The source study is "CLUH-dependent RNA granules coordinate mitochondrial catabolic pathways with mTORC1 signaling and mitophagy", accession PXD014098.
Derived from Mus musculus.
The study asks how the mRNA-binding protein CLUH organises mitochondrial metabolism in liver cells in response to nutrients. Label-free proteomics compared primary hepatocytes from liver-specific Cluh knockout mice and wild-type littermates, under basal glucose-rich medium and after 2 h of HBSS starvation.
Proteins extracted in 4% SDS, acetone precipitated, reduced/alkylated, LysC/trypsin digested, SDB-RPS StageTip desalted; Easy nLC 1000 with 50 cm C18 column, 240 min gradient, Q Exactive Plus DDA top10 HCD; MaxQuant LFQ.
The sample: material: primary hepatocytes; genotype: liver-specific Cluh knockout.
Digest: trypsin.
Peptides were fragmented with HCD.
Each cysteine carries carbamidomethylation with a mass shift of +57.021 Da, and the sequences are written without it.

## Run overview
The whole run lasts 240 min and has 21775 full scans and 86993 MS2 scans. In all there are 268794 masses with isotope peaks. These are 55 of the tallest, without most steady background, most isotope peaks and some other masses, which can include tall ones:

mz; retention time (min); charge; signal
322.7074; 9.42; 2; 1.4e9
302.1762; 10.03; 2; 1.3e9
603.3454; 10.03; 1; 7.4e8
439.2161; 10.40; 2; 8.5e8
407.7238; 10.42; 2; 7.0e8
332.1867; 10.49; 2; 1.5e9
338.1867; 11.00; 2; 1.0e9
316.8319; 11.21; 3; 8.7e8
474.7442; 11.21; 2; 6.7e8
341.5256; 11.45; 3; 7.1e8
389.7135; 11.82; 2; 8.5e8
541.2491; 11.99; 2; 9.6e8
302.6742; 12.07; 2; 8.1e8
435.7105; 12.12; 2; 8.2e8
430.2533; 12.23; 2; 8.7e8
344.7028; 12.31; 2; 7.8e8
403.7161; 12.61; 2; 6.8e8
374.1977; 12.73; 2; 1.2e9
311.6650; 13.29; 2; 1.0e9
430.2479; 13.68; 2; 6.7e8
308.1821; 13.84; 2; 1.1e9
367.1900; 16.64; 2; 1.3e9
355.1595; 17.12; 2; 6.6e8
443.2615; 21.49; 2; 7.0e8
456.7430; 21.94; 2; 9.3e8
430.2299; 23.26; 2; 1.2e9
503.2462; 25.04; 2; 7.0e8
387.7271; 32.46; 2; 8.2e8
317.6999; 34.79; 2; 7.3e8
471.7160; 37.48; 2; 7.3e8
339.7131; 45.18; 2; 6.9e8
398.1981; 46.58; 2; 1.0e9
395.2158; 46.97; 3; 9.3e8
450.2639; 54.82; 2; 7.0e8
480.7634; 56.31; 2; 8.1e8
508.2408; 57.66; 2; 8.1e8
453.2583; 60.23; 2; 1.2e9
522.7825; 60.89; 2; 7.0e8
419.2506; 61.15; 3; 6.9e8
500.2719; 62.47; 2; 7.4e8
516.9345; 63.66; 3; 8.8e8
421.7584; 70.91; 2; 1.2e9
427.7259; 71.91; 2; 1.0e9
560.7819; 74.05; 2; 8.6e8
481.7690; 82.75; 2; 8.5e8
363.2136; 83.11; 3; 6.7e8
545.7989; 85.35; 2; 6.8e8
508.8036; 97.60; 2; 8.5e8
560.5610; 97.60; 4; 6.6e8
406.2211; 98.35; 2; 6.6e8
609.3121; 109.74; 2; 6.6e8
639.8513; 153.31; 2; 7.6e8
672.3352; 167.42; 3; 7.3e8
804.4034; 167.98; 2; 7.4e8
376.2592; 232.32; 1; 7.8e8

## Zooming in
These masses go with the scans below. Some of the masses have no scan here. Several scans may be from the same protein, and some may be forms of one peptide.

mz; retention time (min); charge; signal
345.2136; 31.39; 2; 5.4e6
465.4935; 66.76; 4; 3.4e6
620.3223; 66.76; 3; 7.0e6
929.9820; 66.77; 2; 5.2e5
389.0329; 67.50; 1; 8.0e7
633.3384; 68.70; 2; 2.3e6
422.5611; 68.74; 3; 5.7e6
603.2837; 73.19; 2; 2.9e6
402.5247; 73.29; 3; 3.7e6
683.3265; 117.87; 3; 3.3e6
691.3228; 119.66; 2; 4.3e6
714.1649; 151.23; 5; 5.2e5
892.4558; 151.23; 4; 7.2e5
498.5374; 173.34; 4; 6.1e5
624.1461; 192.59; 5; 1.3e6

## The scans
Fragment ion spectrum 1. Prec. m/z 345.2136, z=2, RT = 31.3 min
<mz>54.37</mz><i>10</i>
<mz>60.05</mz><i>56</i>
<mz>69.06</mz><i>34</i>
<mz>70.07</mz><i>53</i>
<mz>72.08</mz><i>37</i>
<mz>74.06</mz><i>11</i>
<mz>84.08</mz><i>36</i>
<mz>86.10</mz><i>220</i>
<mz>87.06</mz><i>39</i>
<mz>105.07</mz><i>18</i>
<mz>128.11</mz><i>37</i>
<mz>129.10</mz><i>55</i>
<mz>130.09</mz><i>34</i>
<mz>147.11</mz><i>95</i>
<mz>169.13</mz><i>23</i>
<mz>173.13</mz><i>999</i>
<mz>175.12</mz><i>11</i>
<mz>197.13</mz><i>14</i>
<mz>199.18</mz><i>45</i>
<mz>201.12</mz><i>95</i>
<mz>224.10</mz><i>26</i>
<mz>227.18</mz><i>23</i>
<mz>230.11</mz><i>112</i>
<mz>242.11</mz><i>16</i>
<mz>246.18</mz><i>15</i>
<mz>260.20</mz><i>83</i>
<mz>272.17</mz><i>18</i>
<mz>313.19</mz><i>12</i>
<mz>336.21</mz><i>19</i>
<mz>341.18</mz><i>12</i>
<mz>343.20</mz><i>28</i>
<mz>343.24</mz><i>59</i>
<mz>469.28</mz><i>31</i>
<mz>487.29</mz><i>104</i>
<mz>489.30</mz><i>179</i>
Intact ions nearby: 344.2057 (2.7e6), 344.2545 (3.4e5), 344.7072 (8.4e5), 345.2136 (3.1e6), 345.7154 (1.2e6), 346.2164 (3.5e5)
Interpreted peaks: none
Top candidate: no reliable match

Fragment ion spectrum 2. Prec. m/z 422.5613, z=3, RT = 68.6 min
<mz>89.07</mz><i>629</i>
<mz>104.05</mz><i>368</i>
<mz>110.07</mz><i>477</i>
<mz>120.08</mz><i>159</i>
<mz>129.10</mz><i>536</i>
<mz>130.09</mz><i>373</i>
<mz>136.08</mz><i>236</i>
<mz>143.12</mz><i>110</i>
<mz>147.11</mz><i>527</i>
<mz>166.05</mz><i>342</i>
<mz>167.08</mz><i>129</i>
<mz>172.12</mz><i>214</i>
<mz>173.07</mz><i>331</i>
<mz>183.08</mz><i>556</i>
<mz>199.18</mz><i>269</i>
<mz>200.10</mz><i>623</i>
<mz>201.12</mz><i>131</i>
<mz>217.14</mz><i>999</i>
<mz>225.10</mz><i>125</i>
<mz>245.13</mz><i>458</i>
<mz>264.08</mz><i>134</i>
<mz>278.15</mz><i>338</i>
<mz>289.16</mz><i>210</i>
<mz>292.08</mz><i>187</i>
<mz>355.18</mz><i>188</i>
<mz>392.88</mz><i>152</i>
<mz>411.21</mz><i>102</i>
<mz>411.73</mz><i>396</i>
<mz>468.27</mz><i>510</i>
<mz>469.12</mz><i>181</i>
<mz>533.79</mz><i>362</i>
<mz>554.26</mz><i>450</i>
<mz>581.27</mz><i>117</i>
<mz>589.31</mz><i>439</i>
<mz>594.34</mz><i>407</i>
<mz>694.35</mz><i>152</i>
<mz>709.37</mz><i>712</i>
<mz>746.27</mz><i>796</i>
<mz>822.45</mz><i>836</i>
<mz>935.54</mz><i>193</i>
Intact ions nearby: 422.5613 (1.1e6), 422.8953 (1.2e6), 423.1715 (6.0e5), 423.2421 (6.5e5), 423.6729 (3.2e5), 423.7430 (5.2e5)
Interpreted peaks: y1 +K at 147.11, y4 +QYR at 594.34, y5 +D at 709.37, y5(2+) at 355.18, y6 +L at 822.45, y6(2+) at 411.73, y7 +L at 935.54, y7(2+) at 468.27, y8(2+) +M at 533.79, b2 +AQ at 200.10, y1-18 at 129.10, y1-17 at 130.09, y4-17(2+) at 289.16, y9-17(2+) at 589.31, b2-17 at 183.08, int ML-28 at 217.14, int ML at 245.13, Imm-M at 104.05, Imm-Y at 136.08
Top candidate: AQMLLDQYRK
Est. probability: 0.99

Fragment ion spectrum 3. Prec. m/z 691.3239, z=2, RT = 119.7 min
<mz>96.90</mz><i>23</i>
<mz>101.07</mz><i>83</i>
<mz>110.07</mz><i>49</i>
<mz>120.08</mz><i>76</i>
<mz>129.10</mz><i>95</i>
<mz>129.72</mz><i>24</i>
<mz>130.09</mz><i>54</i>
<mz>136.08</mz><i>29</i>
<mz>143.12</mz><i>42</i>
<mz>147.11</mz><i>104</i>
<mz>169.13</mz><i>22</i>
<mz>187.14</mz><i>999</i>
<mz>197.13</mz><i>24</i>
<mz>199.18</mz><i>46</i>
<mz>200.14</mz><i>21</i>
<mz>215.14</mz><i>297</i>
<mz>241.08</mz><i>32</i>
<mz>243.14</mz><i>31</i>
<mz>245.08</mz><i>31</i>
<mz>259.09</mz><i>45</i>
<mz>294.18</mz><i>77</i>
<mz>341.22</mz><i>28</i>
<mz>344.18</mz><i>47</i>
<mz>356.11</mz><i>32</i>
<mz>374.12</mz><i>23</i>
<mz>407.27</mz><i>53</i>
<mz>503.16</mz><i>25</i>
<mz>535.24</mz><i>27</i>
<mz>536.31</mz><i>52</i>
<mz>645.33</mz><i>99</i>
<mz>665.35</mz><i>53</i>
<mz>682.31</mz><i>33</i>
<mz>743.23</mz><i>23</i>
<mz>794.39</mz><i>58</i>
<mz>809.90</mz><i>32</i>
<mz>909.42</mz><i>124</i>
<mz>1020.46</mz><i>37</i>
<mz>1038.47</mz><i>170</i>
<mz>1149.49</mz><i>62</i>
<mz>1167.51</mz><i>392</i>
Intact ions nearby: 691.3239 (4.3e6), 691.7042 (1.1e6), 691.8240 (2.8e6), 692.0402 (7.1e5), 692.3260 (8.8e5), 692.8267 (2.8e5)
Interpreted peaks: y1 +K at 147.11, y2 +F at 294.18, y3 +L at 407.27, y4 +E at 536.31, y5 +E at 665.35, y6 +E at 794.39, y7 +D at 909.42, y8 +E at 1038.47, y9 +E at 1167.51, b2 +TL at 215.14, b3 +E at 344.18, y1-18 at 129.10, y1-17 at 130.09, y8-18 at 1020.46, y9-18 at 1149.49, b2-18 at 197.13, a2 at 187.14, prec-18(2+) at 682.31, int EE-18 at 241.08, int LE at 243.14, int ED at 245.08, int EE at 259.09, int EED-18 at 356.11, int EED at 374.12, int EEDE at 503.16, Imm-F at 120.08
Top candidate: TLEEDEEELFK
Est. probability: 0.99

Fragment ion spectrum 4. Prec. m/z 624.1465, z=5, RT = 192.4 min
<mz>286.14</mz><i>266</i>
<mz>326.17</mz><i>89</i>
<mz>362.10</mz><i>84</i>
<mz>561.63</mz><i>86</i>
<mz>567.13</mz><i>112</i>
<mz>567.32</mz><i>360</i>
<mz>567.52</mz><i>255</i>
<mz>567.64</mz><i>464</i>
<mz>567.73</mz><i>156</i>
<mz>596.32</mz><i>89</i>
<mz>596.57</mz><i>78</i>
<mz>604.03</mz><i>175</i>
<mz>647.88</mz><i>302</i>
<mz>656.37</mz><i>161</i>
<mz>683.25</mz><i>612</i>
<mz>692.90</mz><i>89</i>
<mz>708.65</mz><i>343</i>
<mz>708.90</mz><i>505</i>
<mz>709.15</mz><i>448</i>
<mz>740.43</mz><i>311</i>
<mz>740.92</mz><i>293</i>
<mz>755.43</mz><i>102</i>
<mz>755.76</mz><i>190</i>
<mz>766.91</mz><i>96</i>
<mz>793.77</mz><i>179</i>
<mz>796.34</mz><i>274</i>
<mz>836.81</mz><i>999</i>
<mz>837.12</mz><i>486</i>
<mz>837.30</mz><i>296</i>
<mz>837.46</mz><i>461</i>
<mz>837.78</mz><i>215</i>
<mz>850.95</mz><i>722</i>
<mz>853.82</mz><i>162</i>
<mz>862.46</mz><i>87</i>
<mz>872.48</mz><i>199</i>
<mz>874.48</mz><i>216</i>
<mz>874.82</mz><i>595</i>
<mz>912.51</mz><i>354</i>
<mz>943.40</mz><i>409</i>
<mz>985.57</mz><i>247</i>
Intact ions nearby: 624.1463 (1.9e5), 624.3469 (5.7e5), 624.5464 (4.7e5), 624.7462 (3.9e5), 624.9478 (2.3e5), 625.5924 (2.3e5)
Interpreted peaks: y11(2+) at 647.88, y13(2+) +NA at 740.43, y20(3+) at 755.43, y21(3+) +D at 793.77, y23(3+) +LE at 874.48, b3 +LGD at 286.14, y20(3+) 13C at 755.76, y23(3+) 13C at 874.82
Top candidate: LGDPLLEDTRM[Oxidation]GPLINAPHLERVLGFVK
Est. probability: 0.60
Other contenders: something unlisted (prob. 0.40)

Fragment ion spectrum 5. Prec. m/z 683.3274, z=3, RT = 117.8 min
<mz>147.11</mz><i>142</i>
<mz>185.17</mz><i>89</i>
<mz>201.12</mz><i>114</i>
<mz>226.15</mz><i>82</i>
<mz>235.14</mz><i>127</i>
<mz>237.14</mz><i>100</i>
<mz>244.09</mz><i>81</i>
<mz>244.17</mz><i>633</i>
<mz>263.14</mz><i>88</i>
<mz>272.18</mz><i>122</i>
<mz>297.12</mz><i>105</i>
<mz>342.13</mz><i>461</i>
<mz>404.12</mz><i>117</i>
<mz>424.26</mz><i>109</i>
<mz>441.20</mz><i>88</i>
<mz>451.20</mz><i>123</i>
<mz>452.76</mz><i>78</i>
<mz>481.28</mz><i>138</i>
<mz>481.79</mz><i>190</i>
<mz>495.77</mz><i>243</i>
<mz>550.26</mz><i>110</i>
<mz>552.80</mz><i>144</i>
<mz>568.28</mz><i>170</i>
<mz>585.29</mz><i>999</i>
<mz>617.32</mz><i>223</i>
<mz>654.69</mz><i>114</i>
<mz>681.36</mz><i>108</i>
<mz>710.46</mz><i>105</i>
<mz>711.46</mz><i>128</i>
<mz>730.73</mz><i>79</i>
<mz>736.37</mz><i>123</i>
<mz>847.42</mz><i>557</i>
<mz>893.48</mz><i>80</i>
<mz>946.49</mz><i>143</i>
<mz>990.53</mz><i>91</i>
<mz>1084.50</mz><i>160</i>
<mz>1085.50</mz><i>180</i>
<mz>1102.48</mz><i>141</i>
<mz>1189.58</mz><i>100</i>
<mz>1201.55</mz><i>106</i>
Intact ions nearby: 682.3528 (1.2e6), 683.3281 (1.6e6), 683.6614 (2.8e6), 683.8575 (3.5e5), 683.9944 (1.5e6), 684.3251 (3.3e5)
Interpreted peaks: y1 +K at 147.11, y2 +P at 244.17, y5 +PED at 585.29, y7 +YV at 847.42, y8 +V at 946.49, y11 +GGE at 1189.58, b11 at 1102.48, b12 +V at 1201.55, y2-18 at 226.15, b3-18 at 297.12, b6-18 at 568.28, b7-18 at 681.36, int TV at 201.12, int VY-28 at 235.14, int GGE at 244.09, int VY at 263.14, int PED at 342.13, int CGGE at 404.12, int VPED at 441.20
Top candidate: EQGATVLCGGEVYVPEDPK
Est. probability: 0.90

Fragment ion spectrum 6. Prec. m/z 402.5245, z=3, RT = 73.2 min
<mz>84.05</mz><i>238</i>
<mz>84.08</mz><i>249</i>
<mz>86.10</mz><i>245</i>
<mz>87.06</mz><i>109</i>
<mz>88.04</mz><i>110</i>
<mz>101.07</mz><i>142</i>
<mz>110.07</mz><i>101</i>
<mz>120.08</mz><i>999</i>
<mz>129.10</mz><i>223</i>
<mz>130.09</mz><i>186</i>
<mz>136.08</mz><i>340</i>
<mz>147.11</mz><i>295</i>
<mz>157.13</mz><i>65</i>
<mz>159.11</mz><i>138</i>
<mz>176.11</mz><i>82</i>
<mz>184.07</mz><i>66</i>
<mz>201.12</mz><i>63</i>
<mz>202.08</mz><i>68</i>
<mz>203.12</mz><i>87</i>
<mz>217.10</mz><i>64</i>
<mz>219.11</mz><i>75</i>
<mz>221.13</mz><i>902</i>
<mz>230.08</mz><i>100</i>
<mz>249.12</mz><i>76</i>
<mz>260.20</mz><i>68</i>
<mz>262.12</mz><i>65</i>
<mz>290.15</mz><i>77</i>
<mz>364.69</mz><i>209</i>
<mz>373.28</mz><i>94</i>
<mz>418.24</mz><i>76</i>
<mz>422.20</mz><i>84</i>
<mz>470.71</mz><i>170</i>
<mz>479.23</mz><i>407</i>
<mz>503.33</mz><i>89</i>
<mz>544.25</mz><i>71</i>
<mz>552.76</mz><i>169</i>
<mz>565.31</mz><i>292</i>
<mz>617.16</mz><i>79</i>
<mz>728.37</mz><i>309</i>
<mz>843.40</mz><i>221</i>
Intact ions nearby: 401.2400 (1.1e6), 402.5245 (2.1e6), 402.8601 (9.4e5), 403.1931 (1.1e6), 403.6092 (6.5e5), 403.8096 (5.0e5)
Interpreted peaks: y1 +K at 147.11, y3 +RD at 418.24, y4 +F at 565.31, y5 +Y at 728.37, y5(2+) at 364.69, y6 +D at 843.40, y6(2+) at 422.20, y7(2+) +N at 479.23, y8(2+) +F at 552.76, b2 +TF at 249.12, y1-18 at 129.10, y1-17 at 130.09, y7-17(2+) at 470.71, y8-17(2+) at 544.25, a2 at 221.13, int ND-28 at 202.08, int ND at 230.08, int FN at 262.12, Imm-K-17 at 84.08, Imm-N at 87.06, Imm-D at 88.04, Imm-F at 120.08, Imm-Y at 136.08
Top candidate: TFNDYFRDK
Est. probability: 0.99

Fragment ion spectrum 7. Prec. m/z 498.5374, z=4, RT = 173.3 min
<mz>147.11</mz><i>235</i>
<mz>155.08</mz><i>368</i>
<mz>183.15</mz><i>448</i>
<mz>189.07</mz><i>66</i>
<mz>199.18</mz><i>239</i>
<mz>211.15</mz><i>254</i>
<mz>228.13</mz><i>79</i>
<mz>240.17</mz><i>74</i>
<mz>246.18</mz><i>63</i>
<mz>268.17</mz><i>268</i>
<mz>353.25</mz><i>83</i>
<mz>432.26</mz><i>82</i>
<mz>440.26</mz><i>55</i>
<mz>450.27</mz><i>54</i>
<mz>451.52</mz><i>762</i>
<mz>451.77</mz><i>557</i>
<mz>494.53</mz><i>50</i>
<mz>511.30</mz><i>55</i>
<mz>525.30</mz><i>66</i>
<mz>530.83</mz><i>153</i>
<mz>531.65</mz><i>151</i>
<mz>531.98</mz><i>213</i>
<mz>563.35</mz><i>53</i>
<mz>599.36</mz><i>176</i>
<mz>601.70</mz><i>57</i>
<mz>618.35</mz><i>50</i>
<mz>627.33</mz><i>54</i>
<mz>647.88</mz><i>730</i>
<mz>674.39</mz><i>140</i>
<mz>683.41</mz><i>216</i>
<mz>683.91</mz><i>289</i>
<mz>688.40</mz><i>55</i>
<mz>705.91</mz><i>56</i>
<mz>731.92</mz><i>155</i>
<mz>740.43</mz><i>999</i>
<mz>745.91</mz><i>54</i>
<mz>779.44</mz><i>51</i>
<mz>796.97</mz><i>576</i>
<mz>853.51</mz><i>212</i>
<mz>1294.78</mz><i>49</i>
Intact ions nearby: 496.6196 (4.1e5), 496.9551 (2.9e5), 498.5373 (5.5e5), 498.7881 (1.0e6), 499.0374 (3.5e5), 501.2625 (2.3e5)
Interpreted peaks: y1 +K at 147.11, y2 +V at 246.18, y4 +GF at 450.27, y5 +L at 563.35, y9(2+) at 530.83, y10(2+) +H at 599.36, y11 +P at 1294.78, y11(2+) at 647.88, y11(3+) at 432.26, y12(2+) +A at 683.41, y13(2+) +N at 740.43, y14(2+) +I at 796.97, y14(3+) at 531.65, y15(2+) +L at 853.51, y16(3+) +P at 601.70, y16(4+) at 451.52, b2 +MG at 189.07, y13-17(2+) at 731.92, int GP at 155.08, int PL-28 at 183.15, int PL at 211.15, int IN at 228.13, int GPL at 268.17, y16(4+) 13C at 451.77, y14(3+) 13C at 531.98, y12(2+) 13C at 683.91
Top candidate: MGPLINAPHLERVLGFVK
Est. probability: 0.99

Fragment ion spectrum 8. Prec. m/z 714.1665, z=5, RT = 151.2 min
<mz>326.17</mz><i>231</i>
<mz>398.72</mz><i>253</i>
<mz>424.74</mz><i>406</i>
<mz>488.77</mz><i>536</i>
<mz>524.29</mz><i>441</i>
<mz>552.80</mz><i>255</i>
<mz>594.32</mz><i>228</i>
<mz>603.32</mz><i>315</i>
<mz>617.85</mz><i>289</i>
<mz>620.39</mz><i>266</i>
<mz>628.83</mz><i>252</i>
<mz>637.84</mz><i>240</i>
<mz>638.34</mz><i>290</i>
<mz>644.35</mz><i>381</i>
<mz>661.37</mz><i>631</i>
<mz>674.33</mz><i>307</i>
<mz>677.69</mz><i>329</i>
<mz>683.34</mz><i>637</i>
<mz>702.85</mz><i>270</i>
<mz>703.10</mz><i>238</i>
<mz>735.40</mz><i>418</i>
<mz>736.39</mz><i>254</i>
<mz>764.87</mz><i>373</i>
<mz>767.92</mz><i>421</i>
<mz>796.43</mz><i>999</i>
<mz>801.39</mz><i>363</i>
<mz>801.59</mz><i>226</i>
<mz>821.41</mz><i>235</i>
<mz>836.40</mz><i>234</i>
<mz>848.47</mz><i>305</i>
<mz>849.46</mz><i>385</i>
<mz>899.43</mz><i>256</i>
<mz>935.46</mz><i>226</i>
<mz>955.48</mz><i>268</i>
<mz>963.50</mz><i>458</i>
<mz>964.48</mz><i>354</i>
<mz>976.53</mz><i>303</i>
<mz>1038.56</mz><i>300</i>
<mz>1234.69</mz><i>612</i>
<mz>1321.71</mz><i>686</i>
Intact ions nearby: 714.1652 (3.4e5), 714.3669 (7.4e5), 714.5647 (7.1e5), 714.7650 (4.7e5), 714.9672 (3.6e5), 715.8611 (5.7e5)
Interpreted peaks: y7 at 796.43, y7(2+) at 398.72, y9 +EL at 1038.56, y11 +PV at 1234.69, y11(2+) at 617.85, y12 +S at 1321.71, y12(2+) at 661.37, y14(2+) +NV at 767.92, y15(2+) +Y at 849.46, y17(2+) +NN at 963.50, b7 at 735.40, b8 +L at 848.47, b8(2+) at 424.74, b9 +Q at 976.53, b9(2+) at 488.77, b10(2+) +A at 524.29, b11(2+) +G at 552.80, b12(2+) +T at 603.32, b13(2+) +C at 683.34, b14(2+) +Y at 764.87, b15(2+) +I at 821.41, b17(2+) +NN at 935.46, b12-18(2+) at 594.32, b13-18(2+) at 674.33, int PVE at 326.17
Top candidate: AHRVAAELQAGTCYINNYNVSPVELPFGGYKK
Est. probability: 0.90

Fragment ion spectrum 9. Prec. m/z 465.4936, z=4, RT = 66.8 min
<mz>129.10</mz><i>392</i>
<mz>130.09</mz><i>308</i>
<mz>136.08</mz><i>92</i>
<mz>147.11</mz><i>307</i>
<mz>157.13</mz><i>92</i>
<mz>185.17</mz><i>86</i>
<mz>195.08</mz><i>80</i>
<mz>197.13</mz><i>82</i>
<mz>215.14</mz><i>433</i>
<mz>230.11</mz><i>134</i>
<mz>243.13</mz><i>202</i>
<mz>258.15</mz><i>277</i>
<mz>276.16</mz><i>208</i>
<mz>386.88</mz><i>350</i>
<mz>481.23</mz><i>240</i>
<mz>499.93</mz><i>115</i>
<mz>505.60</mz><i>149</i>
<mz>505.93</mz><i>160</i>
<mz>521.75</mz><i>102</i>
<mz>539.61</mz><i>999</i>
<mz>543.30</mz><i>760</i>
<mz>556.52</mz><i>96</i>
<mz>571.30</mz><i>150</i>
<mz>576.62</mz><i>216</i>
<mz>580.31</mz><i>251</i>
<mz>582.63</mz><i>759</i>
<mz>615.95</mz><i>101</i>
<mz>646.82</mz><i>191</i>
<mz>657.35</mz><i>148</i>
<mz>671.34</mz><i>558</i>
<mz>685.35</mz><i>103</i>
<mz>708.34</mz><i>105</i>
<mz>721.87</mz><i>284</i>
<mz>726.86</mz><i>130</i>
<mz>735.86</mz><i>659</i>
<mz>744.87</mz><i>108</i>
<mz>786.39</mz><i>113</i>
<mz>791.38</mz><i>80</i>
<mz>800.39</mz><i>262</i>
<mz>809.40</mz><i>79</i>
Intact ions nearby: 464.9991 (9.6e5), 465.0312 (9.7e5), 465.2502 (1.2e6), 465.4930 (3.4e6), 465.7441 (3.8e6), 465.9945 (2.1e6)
Interpreted peaks: y1 +K at 147.11, y2 +E at 276.16, y8(2+) at 481.23, y14(3+) at 539.61, y15(3+) +E at 582.63, b2 +LE at 243.13, y1-18 at 129.10, y1-17 at 130.09, y2-18 at 258.15, y12-17(2+) at 708.34, a2 at 215.14
Top candidate: LEALSVREAREEAEEK
Est. probability: 0.90

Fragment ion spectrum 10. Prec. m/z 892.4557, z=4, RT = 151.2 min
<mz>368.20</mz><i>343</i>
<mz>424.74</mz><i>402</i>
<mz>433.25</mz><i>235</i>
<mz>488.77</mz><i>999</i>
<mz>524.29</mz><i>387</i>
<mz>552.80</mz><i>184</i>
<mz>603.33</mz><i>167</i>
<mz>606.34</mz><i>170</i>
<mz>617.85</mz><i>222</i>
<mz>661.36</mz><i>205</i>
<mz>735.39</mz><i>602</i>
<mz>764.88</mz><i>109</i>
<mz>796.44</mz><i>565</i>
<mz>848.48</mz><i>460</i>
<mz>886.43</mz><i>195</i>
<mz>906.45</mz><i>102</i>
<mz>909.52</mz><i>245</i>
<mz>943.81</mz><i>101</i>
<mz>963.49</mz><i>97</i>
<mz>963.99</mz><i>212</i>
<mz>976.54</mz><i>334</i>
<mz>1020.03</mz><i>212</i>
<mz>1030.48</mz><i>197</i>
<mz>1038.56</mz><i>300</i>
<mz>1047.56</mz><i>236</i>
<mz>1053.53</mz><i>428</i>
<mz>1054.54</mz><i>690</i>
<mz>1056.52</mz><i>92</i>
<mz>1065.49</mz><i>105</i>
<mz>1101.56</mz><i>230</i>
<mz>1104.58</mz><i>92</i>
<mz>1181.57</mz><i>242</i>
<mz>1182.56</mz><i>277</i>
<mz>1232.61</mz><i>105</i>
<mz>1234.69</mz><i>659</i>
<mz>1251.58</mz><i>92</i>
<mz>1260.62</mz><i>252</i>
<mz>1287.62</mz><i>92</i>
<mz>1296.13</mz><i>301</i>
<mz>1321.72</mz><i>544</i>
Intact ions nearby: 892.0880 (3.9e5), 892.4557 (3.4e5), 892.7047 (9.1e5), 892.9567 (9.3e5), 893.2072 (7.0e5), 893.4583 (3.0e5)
The same neutral mass as scan 8, in a different charge state and at about the same time. Shared peaks include scan 8's b14(2+), y7, y9, y11, y11(2+), y12, y12(2+) and y17(2+).
Interpreted peaks: y7 at 796.44, y8 +L at 909.52, y9 +E at 1038.56, y11 +PV at 1234.69, y11(2+) at 617.85, y12 +S at 1321.72, y12(2+) at 661.36, y17(2+) at 963.49, y18(2+) +I at 1020.03, y19(2+) +Y at 1101.56, y20(2+) +C at 1181.57, y22(2+) +GT at 1260.62, y23(2+) +A at 1296.13, b6 at 606.34, b7 +E at 735.39, b7(2+) at 368.20, b8 +L at 848.48, b8(2+) at 424.74, b9 +Q at 976.54, b9(2+) at 488.77, b10 +A at 1047.56, b10(2+) at 524.29, b11 +G at 1104.58, b11(2+) at 552.80, b12(2+) +T at 603.33, b14(2+) +CY at 764.88, y23-17(2+) at 1287.62, b19-17(2+) at 1065.49, y17(2+) 13C at 963.99
Top candidate: AHRVAAELQAGTCYINNYNVSPVELPFGGYKK
Est. probability: 0.90

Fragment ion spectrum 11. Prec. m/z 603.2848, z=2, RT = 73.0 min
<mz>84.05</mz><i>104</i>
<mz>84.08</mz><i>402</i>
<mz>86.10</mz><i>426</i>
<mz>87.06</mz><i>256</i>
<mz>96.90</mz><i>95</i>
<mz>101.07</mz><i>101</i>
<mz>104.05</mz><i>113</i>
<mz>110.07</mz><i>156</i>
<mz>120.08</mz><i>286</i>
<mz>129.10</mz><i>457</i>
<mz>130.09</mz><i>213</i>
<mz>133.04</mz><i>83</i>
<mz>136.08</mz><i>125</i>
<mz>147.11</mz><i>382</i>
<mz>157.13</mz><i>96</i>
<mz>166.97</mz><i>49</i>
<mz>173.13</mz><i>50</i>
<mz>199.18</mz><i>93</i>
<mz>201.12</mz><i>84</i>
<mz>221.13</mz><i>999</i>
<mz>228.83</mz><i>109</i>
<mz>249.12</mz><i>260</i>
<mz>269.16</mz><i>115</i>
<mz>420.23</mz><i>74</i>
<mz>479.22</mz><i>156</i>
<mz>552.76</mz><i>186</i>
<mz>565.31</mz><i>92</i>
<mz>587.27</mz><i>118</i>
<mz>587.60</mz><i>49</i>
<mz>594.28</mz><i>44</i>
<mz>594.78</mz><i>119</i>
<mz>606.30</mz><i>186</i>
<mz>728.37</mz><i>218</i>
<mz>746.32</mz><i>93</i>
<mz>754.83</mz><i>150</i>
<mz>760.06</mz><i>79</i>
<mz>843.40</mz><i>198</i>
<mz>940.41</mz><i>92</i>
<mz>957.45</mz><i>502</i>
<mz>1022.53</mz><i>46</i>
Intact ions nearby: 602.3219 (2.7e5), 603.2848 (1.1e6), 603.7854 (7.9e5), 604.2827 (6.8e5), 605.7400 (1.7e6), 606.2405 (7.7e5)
Same neutral mass as scan 6, at another charge and at about the same time. Shared peaks include that scan's b2, y1, y4, y5, y6, y7(2+) and y8(2+).
Interpreted peaks: y1 +K at 147.11, y4 +FRD at 565.31, y5 +Y at 728.37, y6 +D at 843.40, y7 +N at 957.45, y7(2+) at 479.22, y8(2+) +F at 552.76, b2 +TF at 249.12, y1-18 at 129.10, y1-17 at 130.09, y7-17 at 940.41, a2 at 221.13, prec-18(2+) at 594.28, prec-17(2+) at 594.78, Imm-K-17 at 84.08, Imm-N at 87.06, Imm-F at 120.08, Imm-Y at 136.08
Top candidate: TFNDYFRDK
Est. probability: 0.99

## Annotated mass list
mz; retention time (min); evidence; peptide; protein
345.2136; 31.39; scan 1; unknown; -
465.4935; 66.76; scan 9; LEALSVREAREEAEEK; Ranbp1
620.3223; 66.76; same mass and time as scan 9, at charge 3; LEALSVREAREEAEEK; Ranbp1
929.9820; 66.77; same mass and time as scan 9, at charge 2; LEALSVREAREEAEEK; Ranbp1
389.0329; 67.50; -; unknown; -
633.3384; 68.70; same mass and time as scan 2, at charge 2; AQMLLDQYRK; Man2a1
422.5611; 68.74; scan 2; AQMLLDQYRK; Man2a1
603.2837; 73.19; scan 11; TFNDYFRDK; Man2a1
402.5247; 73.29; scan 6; TFNDYFRDK; Man2a1
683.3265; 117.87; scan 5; EQGATVLCGGEVYVPEDPK; Aldh9a1
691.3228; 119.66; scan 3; TLEEDEEELFK; Ranbp1
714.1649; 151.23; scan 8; AHRVAAELQAGTCYINNYNVSPVELPFGGYKK; Aldh9a1
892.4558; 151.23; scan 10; AHRVAAELQAGTCYINNYNVSPVELPFGGYKK; Aldh9a1
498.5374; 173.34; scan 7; MGPLINAPHLERVLGFVK; Aldh9a1
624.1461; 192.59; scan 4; LGDPLLEDTRM[Oxidation]GPLINAPHLERVLGFVK (uncertain); Aldh9a1, if the peptide is right

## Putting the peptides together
- Scans 2, 6 and 11: 2 peptides of Alpha-mannosidase 2 (Man2a1, P27046). These scans cover residues 182-190 and 399-408 of its 1150 residues.
- Scans 3 and 9: 2 peptides of Ran-specific GTPase-activating protein (Ranbp1, P34022). These scans cover residues 40-50 and 183-198 of its 203 residues.
- Scans 5, 7, 8 and 10: 3 peptides of 4-trimethylaminobutyraldehyde dehydrogenase (Aldh9a1, Q9JLJ2). These scans cover residues 327-344, 348-366 and 431-462 of its 494 residues. Scan 4 may belong here too.